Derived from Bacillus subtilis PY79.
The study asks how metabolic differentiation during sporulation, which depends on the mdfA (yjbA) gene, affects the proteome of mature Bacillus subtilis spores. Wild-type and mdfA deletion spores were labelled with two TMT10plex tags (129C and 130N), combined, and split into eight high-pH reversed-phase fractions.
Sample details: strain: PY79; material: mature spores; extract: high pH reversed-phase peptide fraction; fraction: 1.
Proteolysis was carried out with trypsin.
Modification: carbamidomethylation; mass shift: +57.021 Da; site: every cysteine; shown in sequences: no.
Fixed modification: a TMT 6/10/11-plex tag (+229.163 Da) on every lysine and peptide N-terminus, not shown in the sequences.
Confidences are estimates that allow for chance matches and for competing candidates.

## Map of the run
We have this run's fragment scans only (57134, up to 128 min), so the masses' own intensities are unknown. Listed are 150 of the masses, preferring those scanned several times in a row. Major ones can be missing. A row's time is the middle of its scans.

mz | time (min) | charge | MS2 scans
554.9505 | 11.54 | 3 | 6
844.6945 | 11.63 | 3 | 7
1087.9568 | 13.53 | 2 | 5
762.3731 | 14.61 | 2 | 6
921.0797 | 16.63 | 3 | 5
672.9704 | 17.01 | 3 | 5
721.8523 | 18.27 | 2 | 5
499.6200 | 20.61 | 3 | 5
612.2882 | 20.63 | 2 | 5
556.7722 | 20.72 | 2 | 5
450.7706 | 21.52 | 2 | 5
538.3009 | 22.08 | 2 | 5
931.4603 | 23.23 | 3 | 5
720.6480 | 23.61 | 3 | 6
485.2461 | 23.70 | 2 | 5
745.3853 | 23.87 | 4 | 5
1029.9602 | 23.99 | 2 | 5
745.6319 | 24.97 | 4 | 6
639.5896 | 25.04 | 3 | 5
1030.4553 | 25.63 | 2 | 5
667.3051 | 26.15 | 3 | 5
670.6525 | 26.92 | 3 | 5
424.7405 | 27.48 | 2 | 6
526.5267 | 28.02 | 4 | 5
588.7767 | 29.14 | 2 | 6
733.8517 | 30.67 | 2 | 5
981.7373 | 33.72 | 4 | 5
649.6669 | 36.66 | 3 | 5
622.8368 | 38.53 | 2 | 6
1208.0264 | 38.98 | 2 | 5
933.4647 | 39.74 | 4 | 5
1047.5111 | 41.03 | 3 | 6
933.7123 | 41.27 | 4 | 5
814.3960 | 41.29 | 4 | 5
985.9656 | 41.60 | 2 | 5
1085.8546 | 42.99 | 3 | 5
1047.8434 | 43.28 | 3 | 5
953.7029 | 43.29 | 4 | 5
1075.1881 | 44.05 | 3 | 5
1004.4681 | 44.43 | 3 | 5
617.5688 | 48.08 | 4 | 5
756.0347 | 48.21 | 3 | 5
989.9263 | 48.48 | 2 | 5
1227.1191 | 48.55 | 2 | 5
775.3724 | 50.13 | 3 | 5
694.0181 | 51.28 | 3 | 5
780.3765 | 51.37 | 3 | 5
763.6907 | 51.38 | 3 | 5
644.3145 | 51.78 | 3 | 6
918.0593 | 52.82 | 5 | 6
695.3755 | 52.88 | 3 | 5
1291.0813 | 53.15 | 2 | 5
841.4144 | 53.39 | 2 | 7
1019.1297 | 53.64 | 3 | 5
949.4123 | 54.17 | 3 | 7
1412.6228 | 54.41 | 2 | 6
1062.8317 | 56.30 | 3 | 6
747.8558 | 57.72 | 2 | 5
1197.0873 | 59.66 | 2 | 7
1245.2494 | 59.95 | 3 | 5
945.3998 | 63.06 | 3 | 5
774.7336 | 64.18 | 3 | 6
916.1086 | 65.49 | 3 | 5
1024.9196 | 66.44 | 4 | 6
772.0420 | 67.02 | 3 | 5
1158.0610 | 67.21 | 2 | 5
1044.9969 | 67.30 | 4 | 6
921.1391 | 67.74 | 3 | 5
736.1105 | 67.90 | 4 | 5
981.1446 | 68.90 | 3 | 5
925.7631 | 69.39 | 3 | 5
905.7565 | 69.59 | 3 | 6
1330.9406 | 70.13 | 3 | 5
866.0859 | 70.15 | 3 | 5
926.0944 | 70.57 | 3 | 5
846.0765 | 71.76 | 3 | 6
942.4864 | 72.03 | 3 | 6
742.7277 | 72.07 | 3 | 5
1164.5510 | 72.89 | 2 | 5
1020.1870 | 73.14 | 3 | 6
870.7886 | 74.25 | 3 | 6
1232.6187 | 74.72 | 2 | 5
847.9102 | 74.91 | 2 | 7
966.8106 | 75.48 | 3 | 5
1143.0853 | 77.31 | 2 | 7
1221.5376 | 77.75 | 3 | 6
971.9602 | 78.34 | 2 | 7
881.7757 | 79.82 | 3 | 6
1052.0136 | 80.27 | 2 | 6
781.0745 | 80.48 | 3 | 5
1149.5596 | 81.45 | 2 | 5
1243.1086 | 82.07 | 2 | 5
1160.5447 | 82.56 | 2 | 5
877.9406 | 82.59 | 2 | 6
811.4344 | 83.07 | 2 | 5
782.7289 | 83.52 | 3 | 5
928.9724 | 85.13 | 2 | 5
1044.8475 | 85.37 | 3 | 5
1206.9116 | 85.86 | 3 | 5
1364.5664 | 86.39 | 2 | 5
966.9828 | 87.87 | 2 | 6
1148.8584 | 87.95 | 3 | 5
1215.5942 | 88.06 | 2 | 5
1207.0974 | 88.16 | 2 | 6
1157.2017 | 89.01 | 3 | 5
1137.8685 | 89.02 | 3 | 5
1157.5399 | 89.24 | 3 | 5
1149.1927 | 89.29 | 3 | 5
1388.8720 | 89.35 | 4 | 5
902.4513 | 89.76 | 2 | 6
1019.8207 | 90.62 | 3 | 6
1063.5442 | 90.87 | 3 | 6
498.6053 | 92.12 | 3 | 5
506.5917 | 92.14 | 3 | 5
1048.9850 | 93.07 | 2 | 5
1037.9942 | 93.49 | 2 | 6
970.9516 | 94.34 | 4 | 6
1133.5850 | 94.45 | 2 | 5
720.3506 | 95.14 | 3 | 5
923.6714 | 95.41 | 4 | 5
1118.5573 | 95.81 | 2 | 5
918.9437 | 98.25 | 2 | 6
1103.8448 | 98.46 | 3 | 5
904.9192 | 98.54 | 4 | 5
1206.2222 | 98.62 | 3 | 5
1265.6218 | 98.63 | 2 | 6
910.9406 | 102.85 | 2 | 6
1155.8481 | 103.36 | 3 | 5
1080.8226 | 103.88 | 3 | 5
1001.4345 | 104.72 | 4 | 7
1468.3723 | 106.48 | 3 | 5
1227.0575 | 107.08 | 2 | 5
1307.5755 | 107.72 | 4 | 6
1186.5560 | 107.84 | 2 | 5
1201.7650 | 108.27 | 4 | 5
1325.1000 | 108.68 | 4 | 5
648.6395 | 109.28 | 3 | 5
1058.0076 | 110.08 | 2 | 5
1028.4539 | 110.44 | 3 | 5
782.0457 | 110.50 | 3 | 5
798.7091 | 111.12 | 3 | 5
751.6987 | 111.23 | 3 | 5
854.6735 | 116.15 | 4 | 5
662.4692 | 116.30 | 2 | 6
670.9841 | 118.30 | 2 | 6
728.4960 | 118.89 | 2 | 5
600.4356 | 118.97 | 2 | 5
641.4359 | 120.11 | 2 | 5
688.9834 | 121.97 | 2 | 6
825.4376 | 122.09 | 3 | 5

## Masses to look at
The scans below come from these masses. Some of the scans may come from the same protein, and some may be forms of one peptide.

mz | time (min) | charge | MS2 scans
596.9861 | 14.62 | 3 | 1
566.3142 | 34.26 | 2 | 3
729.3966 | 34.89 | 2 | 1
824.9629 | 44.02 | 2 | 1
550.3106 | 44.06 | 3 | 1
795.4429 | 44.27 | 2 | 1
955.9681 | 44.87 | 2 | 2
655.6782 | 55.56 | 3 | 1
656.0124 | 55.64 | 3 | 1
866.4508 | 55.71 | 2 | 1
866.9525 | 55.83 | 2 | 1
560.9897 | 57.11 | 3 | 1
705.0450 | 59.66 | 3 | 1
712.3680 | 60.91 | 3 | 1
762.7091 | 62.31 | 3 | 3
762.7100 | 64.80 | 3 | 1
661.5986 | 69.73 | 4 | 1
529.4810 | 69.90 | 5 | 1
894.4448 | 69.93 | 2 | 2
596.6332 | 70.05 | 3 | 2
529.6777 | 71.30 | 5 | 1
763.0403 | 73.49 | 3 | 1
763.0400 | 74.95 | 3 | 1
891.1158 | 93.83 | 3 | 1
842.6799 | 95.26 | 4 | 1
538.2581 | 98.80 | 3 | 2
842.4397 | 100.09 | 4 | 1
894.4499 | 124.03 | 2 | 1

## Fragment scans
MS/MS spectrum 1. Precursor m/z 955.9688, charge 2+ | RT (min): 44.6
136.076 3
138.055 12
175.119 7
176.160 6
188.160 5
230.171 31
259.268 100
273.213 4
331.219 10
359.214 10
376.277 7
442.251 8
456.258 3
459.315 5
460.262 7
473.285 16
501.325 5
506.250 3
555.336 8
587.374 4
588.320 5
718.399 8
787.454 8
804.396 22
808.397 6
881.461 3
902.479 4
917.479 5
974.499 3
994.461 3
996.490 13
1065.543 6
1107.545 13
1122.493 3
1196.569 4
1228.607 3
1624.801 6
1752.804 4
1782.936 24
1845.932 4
Possible identities:
1. TEQTDIGEGYDNLAR	confident
From: Replication initiation control protein YabA (yabA, P37542)
Peak identities: 175.119: y1, 473.285: y4, 808.397: y7, 994.461: y9, 1107.545: y10, 331.219: b1, 460.262: b2, 588.320: b3, 804.396: b5, 917.479: b6, 974.499: b7, 456.258: y4-NH3, 442.251: b2-H2O, 136.076: imm(Y), 230.171: cleaved tag

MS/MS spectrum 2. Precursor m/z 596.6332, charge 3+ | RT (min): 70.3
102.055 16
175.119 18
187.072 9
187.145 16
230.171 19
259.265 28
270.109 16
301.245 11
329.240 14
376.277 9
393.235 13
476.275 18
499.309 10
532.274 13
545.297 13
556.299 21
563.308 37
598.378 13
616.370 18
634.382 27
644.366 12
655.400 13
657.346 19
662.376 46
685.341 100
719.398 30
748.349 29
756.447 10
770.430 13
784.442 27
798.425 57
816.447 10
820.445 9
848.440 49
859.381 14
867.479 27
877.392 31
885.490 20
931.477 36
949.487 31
Possible identities:
1. YYELIESEELDR	confident
From: Tryptophan--tRNA ligase (trpS, P21656)
Peak identities: 175.119: y1, 532.274: y4, 748.349: y6, 877.392: y7, 393.235: b1, 556.299: b2, 685.341: b3, 798.425: b4, 859.381: y7-H2O, 657.346: a3, 770.430: a4, 102.055: imm(E), 230.171: cleaved tag

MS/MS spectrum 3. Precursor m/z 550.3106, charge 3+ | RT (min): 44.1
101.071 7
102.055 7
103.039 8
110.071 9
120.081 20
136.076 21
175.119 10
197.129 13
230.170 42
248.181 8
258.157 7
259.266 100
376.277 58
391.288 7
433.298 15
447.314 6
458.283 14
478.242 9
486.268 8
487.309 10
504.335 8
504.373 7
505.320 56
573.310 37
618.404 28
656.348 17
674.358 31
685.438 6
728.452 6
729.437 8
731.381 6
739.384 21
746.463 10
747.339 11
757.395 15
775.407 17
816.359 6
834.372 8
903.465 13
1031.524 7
Possible identities:
1. LDDTTQQIEK	confident
From: Replication initiation control protein YabA (yabA, P37542)
Peak identities: 376.277: y1, 505.320: y2, 618.404: y3, 746.463: y4, 458.283: b2, 573.310: b3, 674.358: b4, 775.407: b5, 903.465: b6, 1031.524: b7, 487.309: y2-H2O, 728.452: y4-H2O, 729.437: y4-NH3, 656.348: b4-H2O, 757.395: b5-H2O, 101.071: imm(Q), 102.055: imm(E), 230.170: cleaved tag

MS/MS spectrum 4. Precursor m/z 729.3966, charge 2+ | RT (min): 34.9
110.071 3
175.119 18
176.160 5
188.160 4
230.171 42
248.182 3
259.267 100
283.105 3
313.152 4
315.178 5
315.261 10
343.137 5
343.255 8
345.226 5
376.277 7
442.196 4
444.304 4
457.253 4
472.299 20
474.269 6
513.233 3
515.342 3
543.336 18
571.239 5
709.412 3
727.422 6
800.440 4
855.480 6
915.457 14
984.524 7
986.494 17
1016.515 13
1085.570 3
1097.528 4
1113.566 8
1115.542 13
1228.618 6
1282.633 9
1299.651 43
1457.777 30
Possible identities:
1. IEAPSQEEVAR	probable
From: ATP-dependent RNA helicase DbpA (dbpA, P42305)
Peak identities: 175.119: y1, 345.226: y3, 474.269: y4, 915.457: y8, 986.494: y9, 1115.542: y10, 343.255: b1, 472.299: b2, 543.336: b3, 727.422: b5, 855.480: b6, 984.524: b7, 1113.566: b8, 1097.528: y10-H2O, 709.412: b5-H2O, 315.261: a1, 444.304: a2, 515.342: a3, 1085.570: a8, 1457.777: parent, 313.152: int PSQ, 442.196: int PSQE, 571.239: int PSQEE, 230.171: cleaved tag

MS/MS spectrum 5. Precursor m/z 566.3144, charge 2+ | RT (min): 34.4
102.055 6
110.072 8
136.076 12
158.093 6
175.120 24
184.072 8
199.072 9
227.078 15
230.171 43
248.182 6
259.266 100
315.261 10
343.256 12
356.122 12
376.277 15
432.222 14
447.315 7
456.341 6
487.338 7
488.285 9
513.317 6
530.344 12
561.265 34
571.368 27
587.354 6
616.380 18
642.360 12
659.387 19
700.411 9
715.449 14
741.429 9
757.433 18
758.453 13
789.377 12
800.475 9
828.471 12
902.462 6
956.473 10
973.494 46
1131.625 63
Possible identities:
1. ILDEGAER	confident
From: Tryptophan--tRNA ligase (trpS, P21656)
Peak identities: 175.120: y1, 432.222: y4, 561.265: y5, 789.377: y7, 343.256: b1, 456.341: b2, 571.368: b3, 700.411: b4, 757.433: b5, 828.471: b6, 158.093: y1-NH3, 315.261: a1, 800.475: a6, 1131.625: parent, 102.055: imm(E), 230.171: cleaved tag

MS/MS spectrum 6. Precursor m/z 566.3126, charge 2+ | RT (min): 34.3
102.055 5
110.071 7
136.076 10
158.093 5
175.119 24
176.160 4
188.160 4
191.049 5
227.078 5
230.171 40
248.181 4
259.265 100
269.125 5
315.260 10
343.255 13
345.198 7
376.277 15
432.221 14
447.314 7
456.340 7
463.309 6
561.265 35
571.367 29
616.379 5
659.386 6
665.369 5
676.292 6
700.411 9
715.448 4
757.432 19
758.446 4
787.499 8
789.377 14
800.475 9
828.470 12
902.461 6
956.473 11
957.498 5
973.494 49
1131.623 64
Same precursor as scan 5 and at about the same time. Shared peaks include scan 5's b3, b4, b5, b6, y1, y4, y5 and y7.
Possible identities:
1. ILDEGAER	confident
From: Tryptophan--tRNA ligase (trpS, P21656)
Peak identities: 175.119: y1, 432.221: y4, 561.265: y5, 676.292: y6, 789.377: y7, 343.255: b1, 456.340: b2, 571.367: b3, 700.411: b4, 757.432: b5, 828.470: b6, 158.093: y1-NH3, 315.260: a1, 800.475: a6, 1131.623: parent, 102.055: imm(E), 230.171: cleaved tag

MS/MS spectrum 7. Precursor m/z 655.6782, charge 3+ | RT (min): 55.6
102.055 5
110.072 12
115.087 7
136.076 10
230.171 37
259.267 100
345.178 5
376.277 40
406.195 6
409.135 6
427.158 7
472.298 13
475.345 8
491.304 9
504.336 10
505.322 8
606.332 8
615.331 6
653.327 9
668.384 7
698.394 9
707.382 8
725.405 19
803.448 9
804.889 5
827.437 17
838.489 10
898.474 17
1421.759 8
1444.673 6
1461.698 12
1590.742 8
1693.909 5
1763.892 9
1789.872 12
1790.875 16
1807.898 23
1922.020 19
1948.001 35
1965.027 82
Possible identities:
1. IEPEEALTM[Oxidation]TNDK	confident
From: Uncharacterized protein YabN (yabN, P37556)
Peak identities: 376.277: y1, 491.304: y2, 472.298: b2, 698.394: b4, 827.437: b5, 898.474: b6, 1965.027: parent, 102.055: imm(E), 230.171: cleaved tag

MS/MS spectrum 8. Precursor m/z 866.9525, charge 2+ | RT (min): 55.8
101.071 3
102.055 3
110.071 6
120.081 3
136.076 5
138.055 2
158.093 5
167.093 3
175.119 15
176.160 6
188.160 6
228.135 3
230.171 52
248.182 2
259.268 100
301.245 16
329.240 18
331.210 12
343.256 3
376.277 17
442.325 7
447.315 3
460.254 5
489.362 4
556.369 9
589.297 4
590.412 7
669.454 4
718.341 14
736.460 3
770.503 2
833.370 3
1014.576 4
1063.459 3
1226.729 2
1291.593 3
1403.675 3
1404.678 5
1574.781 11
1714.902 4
Possible identities:
1. VINLTEDEEEGVR isolated at M+1	confident
From: L-lysine 2,3-aminomutase (kamA, O34676)
Peak identities: 175.119: y1, 331.210: y3, 460.254: y4, 589.297: y5, 718.341: y6, 833.370: y7, 1063.459: y9, 1403.675: y12, 329.240: b1, 442.325: b2, 556.369: b3, 669.454: b4, 770.503: b5, 1014.576: b7, 158.093: y1-NH3, 301.245: a1, 102.055: imm(E), 230.171: cleaved tag, 1404.678: y12 isotope

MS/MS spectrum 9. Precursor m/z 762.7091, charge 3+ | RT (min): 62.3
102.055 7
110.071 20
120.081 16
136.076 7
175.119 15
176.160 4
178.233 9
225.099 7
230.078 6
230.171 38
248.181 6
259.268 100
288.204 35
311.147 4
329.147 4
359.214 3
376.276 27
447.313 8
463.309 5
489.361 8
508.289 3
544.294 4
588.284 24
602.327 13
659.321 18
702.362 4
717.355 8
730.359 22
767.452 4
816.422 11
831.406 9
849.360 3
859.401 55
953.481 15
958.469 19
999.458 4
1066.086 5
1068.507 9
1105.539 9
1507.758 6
Possible identities:
1. ENDAAEVFIDHVDQADIR	confident
From: Uncharacterized protein YhcB (yhcB, P54586)
Peak identities: 175.119: y1, 288.204: y2, 602.327: y5, 717.355: y6, 816.422: y7, 953.481: y8, 1068.507: y9, 359.214: b1, 588.284: b3, 659.321: b4, 730.359: b5, 859.401: b6, 958.469: b7, 1105.539: b8, 702.362: a5, 831.406: a6, 230.078: int ND, 102.055: imm(E), 110.071: imm(H), 120.081: imm(F), 230.171: cleaved tag

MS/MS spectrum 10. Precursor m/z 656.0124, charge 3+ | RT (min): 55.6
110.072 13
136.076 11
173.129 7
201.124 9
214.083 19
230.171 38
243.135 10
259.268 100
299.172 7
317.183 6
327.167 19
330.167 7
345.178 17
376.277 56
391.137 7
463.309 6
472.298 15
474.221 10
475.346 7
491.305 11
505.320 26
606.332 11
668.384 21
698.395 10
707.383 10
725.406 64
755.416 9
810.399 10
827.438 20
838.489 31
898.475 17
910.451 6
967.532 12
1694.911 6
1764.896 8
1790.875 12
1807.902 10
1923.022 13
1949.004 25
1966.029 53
Against scan 7, the neutral mass is about 1.00 Da heavier. Recurring here: scan 7's b2, b4, b5, b6, y1 and y2.
Possible identities:
1. IEPEEALTM[Oxidation]TN[Deamidated]DK	likely
2. IEPEEALTM[Oxidation]TNDK isolated at M+1	unlikely
From: Uncharacterized protein YabN (yabN, P37556)
Peak identities under the best match: 376.277: y1, 491.305: y2, 606.332: y3, 707.383: y4, 472.298: b2, 698.395: b4, 827.438: b5, 898.475: b6, 230.171: cleaved tag

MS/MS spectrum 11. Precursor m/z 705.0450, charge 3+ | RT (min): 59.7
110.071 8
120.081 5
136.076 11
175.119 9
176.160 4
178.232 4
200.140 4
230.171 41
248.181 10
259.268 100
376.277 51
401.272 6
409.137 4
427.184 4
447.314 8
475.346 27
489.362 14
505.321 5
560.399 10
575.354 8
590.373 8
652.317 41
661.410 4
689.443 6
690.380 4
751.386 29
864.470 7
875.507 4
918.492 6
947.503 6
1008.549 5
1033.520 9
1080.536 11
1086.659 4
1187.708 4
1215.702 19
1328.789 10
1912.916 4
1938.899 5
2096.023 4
Possible identities:
1. SGYDVITASDGEEALK	probable
From: Alkaline phosphatase synthesis transcriptional regulatory protein PhoP (phoP, P13792)
Peak identities: 376.277: y1, 489.362: y2, 560.399: y3, 689.443: y4, 875.507: y6, 652.317: b4, 751.386: b5, 864.470: b6, 947.503: b7-H2O, 136.076: imm(Y), 230.171: cleaved tag

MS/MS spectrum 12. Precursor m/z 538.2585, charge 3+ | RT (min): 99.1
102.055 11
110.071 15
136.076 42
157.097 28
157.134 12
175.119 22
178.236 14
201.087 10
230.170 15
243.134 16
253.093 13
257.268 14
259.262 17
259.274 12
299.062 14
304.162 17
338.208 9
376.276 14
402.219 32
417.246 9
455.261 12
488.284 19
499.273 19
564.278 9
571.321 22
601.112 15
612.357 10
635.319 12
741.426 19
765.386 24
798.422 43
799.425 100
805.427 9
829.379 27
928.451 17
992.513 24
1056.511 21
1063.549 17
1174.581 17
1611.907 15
Possible identities:
1. LY[Phospho]FDAVYQER	possible
From: Replication protein RepB (SC09_contig14orf00003, A0A0D1KU81), if the peptide is right
Peak identities: 175.119: y1, 304.162: y2, 765.386: y6, 102.055: imm(E), 136.076: imm(Y), 230.170: cleaved tag

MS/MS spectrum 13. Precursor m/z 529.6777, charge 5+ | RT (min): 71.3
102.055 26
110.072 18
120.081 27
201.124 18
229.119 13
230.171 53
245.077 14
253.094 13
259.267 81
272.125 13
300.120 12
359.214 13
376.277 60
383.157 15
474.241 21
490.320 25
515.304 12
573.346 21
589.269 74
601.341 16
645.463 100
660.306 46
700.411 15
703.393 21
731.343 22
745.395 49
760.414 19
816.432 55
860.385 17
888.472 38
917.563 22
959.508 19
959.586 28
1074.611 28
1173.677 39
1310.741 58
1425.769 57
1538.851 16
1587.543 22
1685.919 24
Possible identities:
1. EN[Deamidated]DAAEVFIDHVDQADIRK	confident
From: Uncharacterized protein YhcB (yhcB, P54586)
Peak identities: 376.277: y1, 645.463: y3, 959.586: y6, 1074.611: y7, 1173.677: y8, 1310.741: y9, 1425.769: y10, 1538.851: y11, 1685.919: y12, 359.214: b1, 474.241: b2, 589.269: b3, 660.306: b4, 731.343: b5, 860.385: b6, 201.124: int EV-CO, 229.119: int EV, 253.094: int DH, 272.125: int AAE, 102.055: imm(E), 110.072: imm(H), 120.081: imm(F), 230.171: cleaved tag

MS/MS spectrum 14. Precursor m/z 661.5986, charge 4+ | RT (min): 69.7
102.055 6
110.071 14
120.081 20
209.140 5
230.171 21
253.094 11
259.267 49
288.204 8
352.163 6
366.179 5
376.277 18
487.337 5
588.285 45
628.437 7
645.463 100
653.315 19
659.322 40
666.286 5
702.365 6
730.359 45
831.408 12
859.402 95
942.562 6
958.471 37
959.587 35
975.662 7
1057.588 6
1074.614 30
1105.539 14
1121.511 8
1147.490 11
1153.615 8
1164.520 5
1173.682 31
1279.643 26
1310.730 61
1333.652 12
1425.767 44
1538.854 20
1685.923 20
Compared with scan 13, the neutral mass is about 0.99 Da lighter. Recurring here: that scan's y1, y3, y6, y7, y8, y10, y11 and y12. Moved by the same mass: scan 13's b3 to 588.285, b4 to 659.322, b5 to 730.359, b6 to 859.402.
Possible identities:
1. ENDAAEVFIDHVDQADIRK	confident
From: Uncharacterized protein YhcB (yhcB, P54586)
Peak identities: 376.277: y1, 645.463: y3, 959.587: y6, 1074.614: y7, 1173.682: y8, 1425.767: y10, 1538.854: y11, 1685.923: y12, 588.285: b3, 659.322: b4, 730.359: b5, 859.402: b6, 958.471: b7, 1105.539: b8, 1333.652: b10, 628.437: y3-NH3, 942.562: y6-NH3, 1057.588: y7-NH3, 702.365: a5, 831.408: a6, 253.094: int DH, 352.163: int DHV, 366.179: int IDH, 102.055: imm(E), 110.071: imm(H), 120.081: imm(F), 230.171: cleaved tag

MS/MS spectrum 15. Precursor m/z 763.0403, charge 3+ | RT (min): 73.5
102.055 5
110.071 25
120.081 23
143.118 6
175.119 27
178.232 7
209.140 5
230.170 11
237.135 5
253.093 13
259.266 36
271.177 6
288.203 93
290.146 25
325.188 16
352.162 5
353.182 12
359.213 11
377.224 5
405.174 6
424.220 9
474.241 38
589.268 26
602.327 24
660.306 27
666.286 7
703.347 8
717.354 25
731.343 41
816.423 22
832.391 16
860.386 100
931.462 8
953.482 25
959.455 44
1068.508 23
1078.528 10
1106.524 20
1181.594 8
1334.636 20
Relative to scan 9, this peptide measures about 0.99 Da heavier. Recurring here: scan 9's b1, y1, y2, y5, y6, y7, y8 and y9. Moved by the same mass: that scan's b3 to 589.268, b4 to 660.306, b5 to 731.343, b6 to 860.386, b7 to 959.455.
Possible identities:
1. EN[Deamidated]DAAEVFIDHVDQADIR	confident
From: Uncharacterized protein YhcB (yhcB, P54586)
Peak identities: 175.119: y1, 288.203: y2, 602.327: y5, 717.354: y6, 816.423: y7, 953.482: y8, 1068.508: y9, 1181.594: y10, 359.213: b1, 474.241: b2, 589.268: b3, 660.306: b4, 731.343: b5, 860.386: b6, 959.455: b7, 1106.524: b8, 1334.636: b10, 271.177: y2-NH3, 703.347: a5, 832.391: a6, 931.462: a7, 1078.528: a8, 209.140: int HV-CO, 237.135: int HV, 253.093: int DH, 352.162: int DHV, 102.055: imm(E), 110.071: imm(H), 120.081: imm(F), 230.170: cleaved tag

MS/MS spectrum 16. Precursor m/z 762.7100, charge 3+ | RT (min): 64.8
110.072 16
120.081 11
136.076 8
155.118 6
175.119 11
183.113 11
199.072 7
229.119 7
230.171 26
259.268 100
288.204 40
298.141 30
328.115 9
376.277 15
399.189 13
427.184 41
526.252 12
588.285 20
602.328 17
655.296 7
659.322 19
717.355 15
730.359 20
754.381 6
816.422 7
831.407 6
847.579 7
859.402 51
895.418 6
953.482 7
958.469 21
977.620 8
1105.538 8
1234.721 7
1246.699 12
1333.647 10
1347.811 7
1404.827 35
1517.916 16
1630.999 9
The same precursor as scan 9, but 2 min later. The peaks in common include that scan's b7, b8, y1, y2, y5, y6, y7 and y8.
Possible identities:
1. ENDAAEVFIDHVDQADIR	confident
From: Uncharacterized protein YhcB (yhcB, P54586)
Peak identities: 175.119: y1, 288.204: y2, 602.328: y5, 717.355: y6, 816.422: y7, 953.482: y8, 588.285: b3, 659.322: b4, 730.359: b5, 859.402: b6, 958.469: b7, 1105.538: b8, 1333.647: b10, 831.407: a6, 229.119: int EV, 110.072: imm(H), 120.081: imm(F), 230.171: cleaved tag

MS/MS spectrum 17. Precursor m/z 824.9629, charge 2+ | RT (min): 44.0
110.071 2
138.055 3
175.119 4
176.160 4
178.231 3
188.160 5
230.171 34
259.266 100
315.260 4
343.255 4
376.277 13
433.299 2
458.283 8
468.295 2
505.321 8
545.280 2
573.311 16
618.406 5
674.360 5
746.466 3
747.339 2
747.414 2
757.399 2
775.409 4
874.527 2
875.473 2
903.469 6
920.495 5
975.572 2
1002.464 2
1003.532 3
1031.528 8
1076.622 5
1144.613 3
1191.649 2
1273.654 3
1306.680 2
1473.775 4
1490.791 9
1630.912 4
Same neutral mass as scan 3, in a different charge state and at about the same time. The peaks in common include that scan's b4, b5, b6, b7, y1, y2, y3 and y4.
Possible identities:
1. LDDTTQQIEK	confident
From: Replication initiation control protein YabA (yabA, P37542)
Peak identities: 376.277: y1, 505.321: y2, 618.406: y3, 746.466: y4, 874.527: y5, 975.572: y6, 1076.622: y7, 1191.649: y8, 1306.680: y9, 343.255: b1, 458.283: b2, 573.311: b3, 674.360: b4, 775.409: b5, 903.469: b6, 1031.528: b7, 1144.613: b8, 1273.654: b9, 757.399: b5-H2O, 315.260: a1, 747.414: a5, 875.473: a6, 1003.532: a7, 230.171: cleaved tag

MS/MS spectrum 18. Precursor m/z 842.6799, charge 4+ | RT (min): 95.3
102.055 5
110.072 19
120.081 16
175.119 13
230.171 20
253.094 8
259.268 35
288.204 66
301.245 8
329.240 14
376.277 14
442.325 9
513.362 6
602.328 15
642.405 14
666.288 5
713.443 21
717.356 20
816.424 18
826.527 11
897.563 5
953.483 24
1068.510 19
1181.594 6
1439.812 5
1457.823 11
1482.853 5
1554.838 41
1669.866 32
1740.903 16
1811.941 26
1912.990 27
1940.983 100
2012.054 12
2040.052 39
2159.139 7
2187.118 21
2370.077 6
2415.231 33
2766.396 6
Compared with scan 15, the neutral mass is about 1080.59 Da heavier. The peaks in common include that scan's y1, y2, y5, y6, y7, y8, y9 and y10. Moved by the same mass: scan 15's b1 to 1439.812 (b12 here), b2 to 1554.838 (b13 here), b3 to 1669.866 (b14 here), b4 to 1740.903 (b15 here), b5 to 1811.941 (b16 here).
Possible identities:
1. VLAEAIAEGAREN[Deamidated]DAAEVFIDHVDQADIR	probable
From: Uncharacterized protein YhcB (yhcB, P54586)
Peak identities: 175.119: y1, 288.204: y2, 602.328: y5, 717.356: y6, 816.424: y7, 953.483: y8, 1068.510: y9, 1181.594: y10, 329.240: b1, 442.325: b2, 513.362: b3, 642.405: b4, 713.443: b5, 826.527: b6, 897.563: b7, 1439.812: b12, 1554.838: b13, 1669.866: b14, 1740.903: b15, 1811.941: b16, 1940.983: b17, 2040.052: b18, 2187.118: b19, 2415.231: b21, 2766.396: b24, 301.245: a1, 1912.990: a17, 2012.054: a18, 2159.139: a19, 253.094: int DH, 102.055: imm(E), 110.072: imm(H), 120.081: imm(F), 230.171: cleaved tag

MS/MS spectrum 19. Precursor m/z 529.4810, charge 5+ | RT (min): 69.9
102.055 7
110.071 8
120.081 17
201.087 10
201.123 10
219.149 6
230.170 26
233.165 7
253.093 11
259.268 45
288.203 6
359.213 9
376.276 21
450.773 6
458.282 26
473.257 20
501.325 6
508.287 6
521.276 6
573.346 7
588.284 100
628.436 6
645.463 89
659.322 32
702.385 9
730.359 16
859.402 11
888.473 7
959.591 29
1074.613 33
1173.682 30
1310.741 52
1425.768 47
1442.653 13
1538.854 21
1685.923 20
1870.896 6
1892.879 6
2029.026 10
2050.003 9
Same neutral mass as scan 14, in a different charge state and at about the same time. Recurring here: scan 14's y1, y3, y6, y7, y8, y10, y11 and y12.
Possible identities:
1. ENDAAEVFIDHVDQADIRK	confident
From: Uncharacterized protein YhcB (yhcB, P54586)
Peak identities: 376.276: y1, 645.463: y3, 959.591: y6, 1074.613: y7, 1173.682: y8, 1310.741: y9, 1425.768: y10, 1538.854: y11, 1685.923: y12, 359.213: b1, 473.257: b2, 588.284: b3, 659.322: b4, 730.359: b5, 859.402: b6, 628.436: y3-NH3, 201.087: int AE, 253.093: int DH, 102.055: imm(E), 110.071: imm(H), 120.081: imm(F), 230.170: cleaved tag

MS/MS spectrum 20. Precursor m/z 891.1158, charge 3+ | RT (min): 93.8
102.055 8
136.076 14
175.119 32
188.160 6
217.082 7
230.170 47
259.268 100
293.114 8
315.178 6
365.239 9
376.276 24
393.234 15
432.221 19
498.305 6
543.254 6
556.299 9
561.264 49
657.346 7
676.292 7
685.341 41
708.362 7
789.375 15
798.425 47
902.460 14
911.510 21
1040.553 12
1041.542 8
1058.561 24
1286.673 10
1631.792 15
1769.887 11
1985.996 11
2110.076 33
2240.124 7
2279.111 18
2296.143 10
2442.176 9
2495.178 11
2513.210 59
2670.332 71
Against scan 2, this peptide measures about 883.45 Da heavier. Recurring here: scan 2's b1, b2, b3, b4 and y1. Shifted by that mass: scan 2's y6 to 1631.792 (y14 here).
Possible identities:
1. YYELIESEELDRILDEGAER	confident
From: Tryptophan--tRNA ligase (trpS, P21656)
Peak identities: 175.119: y1, 432.221: y4, 561.264: y5, 676.292: y6, 789.375: y7, 902.460: y8, 1058.561: y9, 1286.673: y11, 708.362: y12++, 1631.792: y14, 2279.111: y19, 393.234: b1, 556.299: b2, 685.341: b3, 798.425: b4, 911.510: b5, 1040.553: b6, 1769.887: b12, 2240.124: b16, 543.254: y5-H2O, 1041.542: y9-NH3, 365.239: a1, 657.346: a3, 217.082: int ES, 293.114: int YE, 498.305: int LDRI, 102.055: imm(E), 136.076: imm(Y), 230.170: cleaved tag

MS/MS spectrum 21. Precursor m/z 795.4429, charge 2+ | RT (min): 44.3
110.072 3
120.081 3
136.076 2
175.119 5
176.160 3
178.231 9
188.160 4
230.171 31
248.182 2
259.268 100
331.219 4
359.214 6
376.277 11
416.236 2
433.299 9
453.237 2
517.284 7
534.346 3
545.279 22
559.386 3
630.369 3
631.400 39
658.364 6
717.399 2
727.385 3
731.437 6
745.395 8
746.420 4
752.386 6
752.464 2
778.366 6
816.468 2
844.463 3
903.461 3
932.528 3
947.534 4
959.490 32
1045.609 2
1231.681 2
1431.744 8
Possible identities:
1. EGEISVDPTGK	confident
From: Uncharacterized protein YlxR (ylxR, P32728)
Peak identities: 376.277: y1, 433.299: y2, 534.346: y3, 631.400: y4, 746.420: y5, 932.528: y7, 1045.609: y8, 1231.681: y10, 359.214: b1, 416.236: b2, 545.279: b3, 658.364: b4, 745.395: b5, 844.463: b6, 959.490: b7, 727.385: b5-H2O, 331.219: a1, 517.284: a3, 630.369: a4, 717.399: a5, 816.468: a6, 230.171: cleaved tag

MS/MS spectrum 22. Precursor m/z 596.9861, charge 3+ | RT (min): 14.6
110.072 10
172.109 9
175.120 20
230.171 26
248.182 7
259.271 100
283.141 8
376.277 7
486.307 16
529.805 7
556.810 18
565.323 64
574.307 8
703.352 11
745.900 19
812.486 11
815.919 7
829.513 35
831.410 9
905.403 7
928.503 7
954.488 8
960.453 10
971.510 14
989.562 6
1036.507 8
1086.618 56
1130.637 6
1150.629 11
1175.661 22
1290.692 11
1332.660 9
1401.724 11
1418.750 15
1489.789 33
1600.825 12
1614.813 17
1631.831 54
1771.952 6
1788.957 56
Possible identities:
1. NTEEAGEPAKER	probable
From: Probable multidrug resistance ABC transporter ATP-binding/permease protein YheH (yheH, O07549)
Peak identities: 175.120: y1, 829.513: y5, 1086.618: y8, 574.307: b3, 703.352: b4, 831.410: b6, 960.453: b7, 812.486: y5-NH3, 1788.957: parent, 230.171: cleaved tag

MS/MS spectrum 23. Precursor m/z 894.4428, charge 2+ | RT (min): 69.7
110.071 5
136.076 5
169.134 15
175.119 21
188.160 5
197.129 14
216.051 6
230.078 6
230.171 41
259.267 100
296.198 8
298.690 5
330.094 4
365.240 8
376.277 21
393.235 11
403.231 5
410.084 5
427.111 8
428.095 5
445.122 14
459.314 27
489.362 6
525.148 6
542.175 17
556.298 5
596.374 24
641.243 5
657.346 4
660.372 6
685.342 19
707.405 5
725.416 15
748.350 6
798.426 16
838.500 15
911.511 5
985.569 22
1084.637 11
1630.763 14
Same neutral mass as scan 2, at another charge. The peaks in common include that scan's b1, b2, b3, b4, y1 and y6.
Possible identities:
1. YYELIESEELDR	probable
From: Tryptophan--tRNA ligase (trpS, P21656)
Peak identities: 175.119: y1, 403.231: y3, 748.350: y6, 393.235: b1, 556.298: b2, 685.342: b3, 798.426: b4, 911.511: b5, 365.240: a1, 657.346: a3, 136.076: imm(Y), 230.171: cleaved tag

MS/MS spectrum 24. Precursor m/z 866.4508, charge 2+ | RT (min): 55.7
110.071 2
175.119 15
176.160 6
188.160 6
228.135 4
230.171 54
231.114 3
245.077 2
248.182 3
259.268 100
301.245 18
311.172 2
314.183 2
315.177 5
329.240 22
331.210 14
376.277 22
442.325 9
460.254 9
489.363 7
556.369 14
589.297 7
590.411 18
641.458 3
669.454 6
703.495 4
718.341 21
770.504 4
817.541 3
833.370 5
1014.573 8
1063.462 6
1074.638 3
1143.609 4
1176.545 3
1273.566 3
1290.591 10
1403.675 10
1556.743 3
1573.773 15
Possible identities:
1. VINLTEDEEEGVR	confident
From: L-lysine 2,3-aminomutase (kamA, O34676)
Peak identities: 175.119: y1, 331.210: y3, 460.254: y4, 589.297: y5, 718.341: y6, 833.370: y7, 1063.462: y9, 1176.545: y10, 1290.591: y11, 1403.675: y12, 329.240: b1, 442.325: b2, 556.369: b3, 669.454: b4, 770.504: b5, 1014.573: b7, 1143.609: b8, 314.183: y3-NH3, 1273.566: y11-NH3, 301.245: a1, 641.458: a4, 228.135: int IN, 245.077: int ED, 230.171: cleaved tag

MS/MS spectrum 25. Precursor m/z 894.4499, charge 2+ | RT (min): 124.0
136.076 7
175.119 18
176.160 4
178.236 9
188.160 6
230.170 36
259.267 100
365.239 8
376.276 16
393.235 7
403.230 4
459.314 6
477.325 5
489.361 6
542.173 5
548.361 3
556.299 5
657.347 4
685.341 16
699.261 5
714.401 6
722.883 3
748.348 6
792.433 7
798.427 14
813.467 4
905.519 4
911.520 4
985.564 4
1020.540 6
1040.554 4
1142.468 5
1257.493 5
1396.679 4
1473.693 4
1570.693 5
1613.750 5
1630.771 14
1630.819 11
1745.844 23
The same neutral mass as scan 2, at another charge, but 54 min later. Shared peaks include that scan's b1, b2, b3, b4, y1 and y6.
Possible identities:
1. YYELIESEELDR	confident
From: Tryptophan--tRNA ligase (trpS, P21656)
Peak identities: 175.119: y1, 403.230: y3, 748.348: y6, 393.235: b1, 556.299: b2, 685.341: b3, 798.427: b4, 911.520: b5, 1040.554: b6, 365.239: a1, 657.347: a3, 136.076: imm(Y), 230.170: cleaved tag

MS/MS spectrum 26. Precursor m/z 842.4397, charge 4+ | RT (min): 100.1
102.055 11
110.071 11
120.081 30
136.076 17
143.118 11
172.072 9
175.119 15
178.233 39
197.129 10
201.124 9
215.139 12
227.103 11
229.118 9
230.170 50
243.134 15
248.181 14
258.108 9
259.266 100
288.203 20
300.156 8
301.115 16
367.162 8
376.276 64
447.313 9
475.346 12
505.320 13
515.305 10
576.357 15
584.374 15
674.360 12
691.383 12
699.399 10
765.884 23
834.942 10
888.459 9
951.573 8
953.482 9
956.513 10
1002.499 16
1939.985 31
Relative to scan 18, this peptide measures about 0.96 Da lighter. Recurring here: scan 18's y1, y2 and y8. Moved by the same mass: scan 18's b17 to 1939.985.
Possible identities:
1. VLAEAIAEGARENDAAEVFIDHVDQADIR	possible
From: Uncharacterized protein YhcB (yhcB, P54586), if the peptide is right
Peak identities: 175.119: y1, 288.203: y2, 953.482: y8, 834.942: b14++, 1939.985: b17, 102.055: imm(E), 110.071: imm(H), 120.081: imm(F), 230.170: cleaved tag

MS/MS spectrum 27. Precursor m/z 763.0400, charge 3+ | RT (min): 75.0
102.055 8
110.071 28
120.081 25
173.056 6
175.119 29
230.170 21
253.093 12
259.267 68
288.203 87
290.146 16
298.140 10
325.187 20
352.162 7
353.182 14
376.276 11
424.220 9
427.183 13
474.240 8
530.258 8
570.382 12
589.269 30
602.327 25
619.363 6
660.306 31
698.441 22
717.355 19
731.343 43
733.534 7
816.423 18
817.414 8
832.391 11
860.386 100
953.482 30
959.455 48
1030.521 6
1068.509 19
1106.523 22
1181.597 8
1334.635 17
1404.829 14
Same precursor as scan 15. Recurring here: scan 15's y1, y2, y5, y6, y7, y8, y9 and y10.
Possible identities:
1. EN[Deamidated]DAAEVFIDHVDQADIR	confident
From: Uncharacterized protein YhcB (yhcB, P54586)
Peak identities: 175.119: y1, 288.203: y2, 602.327: y5, 717.355: y6, 816.423: y7, 953.482: y8, 1068.509: y9, 1181.597: y10, 474.240: b2, 589.269: b3, 660.306: b4, 731.343: b5, 860.386: b6, 959.455: b7, 1106.523: b8, 1334.635: b10, 832.391: a6, 253.093: int DH, 352.162: int DHV, 102.055: imm(E), 110.071: imm(H), 120.081: imm(F), 230.170: cleaved tag

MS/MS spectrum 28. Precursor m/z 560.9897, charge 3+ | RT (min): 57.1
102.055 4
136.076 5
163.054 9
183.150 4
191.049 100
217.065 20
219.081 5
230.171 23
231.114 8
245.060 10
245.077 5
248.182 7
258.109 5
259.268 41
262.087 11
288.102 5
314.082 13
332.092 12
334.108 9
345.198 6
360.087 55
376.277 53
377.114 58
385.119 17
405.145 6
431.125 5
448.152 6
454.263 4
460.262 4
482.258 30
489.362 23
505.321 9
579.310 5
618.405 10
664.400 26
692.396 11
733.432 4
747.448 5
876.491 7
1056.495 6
Possible identities:
1. DHPLIEELEK	confident
From: Uncharacterized protein YabN (yabN, P37556)
Peak identities: 376.277: y1, 505.321: y2, 618.405: y3, 747.448: y4, 876.491: y5, 345.198: b1, 482.258: b2, 579.310: b3, 692.396: b4, 454.263: a2, 664.400: a4, 102.055: imm(E), 230.171: cleaved tag

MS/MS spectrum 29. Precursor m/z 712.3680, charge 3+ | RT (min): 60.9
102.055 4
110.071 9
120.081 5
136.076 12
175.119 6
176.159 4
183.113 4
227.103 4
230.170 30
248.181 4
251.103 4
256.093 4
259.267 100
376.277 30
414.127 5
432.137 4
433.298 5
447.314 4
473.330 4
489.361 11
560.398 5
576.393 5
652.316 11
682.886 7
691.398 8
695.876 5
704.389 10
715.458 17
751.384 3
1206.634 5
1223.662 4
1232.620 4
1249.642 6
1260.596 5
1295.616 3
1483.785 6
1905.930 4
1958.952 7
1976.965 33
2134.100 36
Possible identities: unidentified

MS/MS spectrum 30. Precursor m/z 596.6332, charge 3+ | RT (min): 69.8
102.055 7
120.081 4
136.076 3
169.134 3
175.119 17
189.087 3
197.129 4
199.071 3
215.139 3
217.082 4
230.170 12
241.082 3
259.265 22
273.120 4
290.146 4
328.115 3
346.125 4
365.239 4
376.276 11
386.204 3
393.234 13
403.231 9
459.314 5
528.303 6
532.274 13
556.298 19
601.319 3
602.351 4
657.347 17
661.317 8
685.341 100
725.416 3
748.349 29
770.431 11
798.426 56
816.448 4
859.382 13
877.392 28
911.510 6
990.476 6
Same precursor as scan 2 and at about the same time. Recurring here: scan 2's b1, b2, b3, b4, y1, y4, y6 and y7.
Possible identities:
1. YYELIESEELDR	confident
From: Tryptophan--tRNA ligase (trpS, P21656)
Peak identities: 175.119: y1, 290.146: y2, 403.231: y3, 532.274: y4, 661.317: y5, 748.349: y6, 877.392: y7, 990.476: y8, 393.234: b1, 556.298: b2, 685.341: b3, 798.426: b4, 911.510: b5, 273.120: y2-NH3, 386.204: y3-NH3, 859.382: y7-H2O, 365.239: a1, 528.303: a2, 657.347: a3, 770.431: a4, 189.087: int ES-CO, 199.071: int ES-H2O, 217.082: int ES, 328.115: int ESE-H2O, 346.125: int ESE, 102.055: imm(E), 136.076: imm(Y), 230.170: cleaved tag

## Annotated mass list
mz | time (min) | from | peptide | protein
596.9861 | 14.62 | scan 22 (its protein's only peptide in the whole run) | NTEEAGEPAKER | yheH (rests on one peptide)
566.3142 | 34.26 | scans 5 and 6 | ILDEGAER | trpS
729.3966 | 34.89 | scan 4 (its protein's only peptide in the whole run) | IEAPSQEEVAR | dbpA (rests on one peptide)
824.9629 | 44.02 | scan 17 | LDDTTQQIEK | yabA
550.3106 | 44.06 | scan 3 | LDDTTQQIEK | yabA
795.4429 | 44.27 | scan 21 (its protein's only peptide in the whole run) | EGEISVDPTGK | ylxR (rests on one peptide)
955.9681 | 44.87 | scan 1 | TEQTDIGEGYDNLAR | yabA
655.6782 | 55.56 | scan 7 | IEPEEALTM[Oxidation]TNDK | yabN
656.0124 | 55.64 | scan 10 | IEPEEALTM[Oxidation]TN[Deamidated]DK (uncertain) | yabN
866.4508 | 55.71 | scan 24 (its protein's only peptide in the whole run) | VINLTEDEEEGVR | kamA (rests on one peptide)
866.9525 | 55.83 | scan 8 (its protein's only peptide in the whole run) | VINLTEDEEEGVR isolated at M+1 | kamA (rests on one peptide)
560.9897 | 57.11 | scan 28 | DHPLIEELEK | yabN
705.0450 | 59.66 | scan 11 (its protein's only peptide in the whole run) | SGYDVITASDGEEALK | phoP (rests on one peptide)
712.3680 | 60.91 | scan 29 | unassigned | -
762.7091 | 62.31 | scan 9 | ENDAAEVFIDHVDQADIR | yhcB
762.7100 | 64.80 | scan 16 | ENDAAEVFIDHVDQADIR | yhcB
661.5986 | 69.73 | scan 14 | ENDAAEVFIDHVDQADIRK | yhcB
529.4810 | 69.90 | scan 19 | ENDAAEVFIDHVDQADIRK | yhcB
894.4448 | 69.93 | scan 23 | YYELIESEELDR | trpS
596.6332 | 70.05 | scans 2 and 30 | YYELIESEELDR | trpS
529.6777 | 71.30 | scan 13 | EN[Deamidated]DAAEVFIDHVDQADIRK | yhcB
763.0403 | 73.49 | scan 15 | EN[Deamidated]DAAEVFIDHVDQADIR | yhcB
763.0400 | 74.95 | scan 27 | EN[Deamidated]DAAEVFIDHVDQADIR | yhcB
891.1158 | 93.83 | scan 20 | YYELIESEELDRILDEGAER | trpS
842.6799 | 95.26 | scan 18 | VLAEAIAEGAREN[Deamidated]DAAEVFIDHVDQADIR | yhcB
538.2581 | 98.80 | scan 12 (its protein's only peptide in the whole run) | LY[Phospho]FDAVYQER (only a guess) | Replication protein RepB (A0A0D1KU81), if the peptide is right (rests on one peptide)
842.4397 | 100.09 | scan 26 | VLAEAIAEGARENDAAEVFIDHVDQADIR (uncertain) | yhcB, if the peptide is right
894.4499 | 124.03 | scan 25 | YYELIESEELDR | trpS

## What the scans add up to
- Scans 1, 3 and 17: 2 peptides of Replication initiation control protein YabA (yabA, P37542). These scans cover residues 52-61 and 74-88 of its 119 residues.
- Scans 2, 5, 6, 20, 23, 25 and 30: 3 peptides of Tryptophan--tRNA ligase (trpS, P21656). These scans cover residues 288-307 of its 330 residues.
- Scans 7, 10 and 28: 2 peptides of Uncharacterized protein YabN (yabN, P37556). These scans cover residues 38-47 and 436-448 of its 489 residues.
- Scans 9, 13, 14, 15, 16, 18, 19 and 27: 3 peptides of Uncharacterized protein YhcB (yhcB, P54586). These scans cover residues 16-45 of its 176 residues. Scan 26 may belong here too.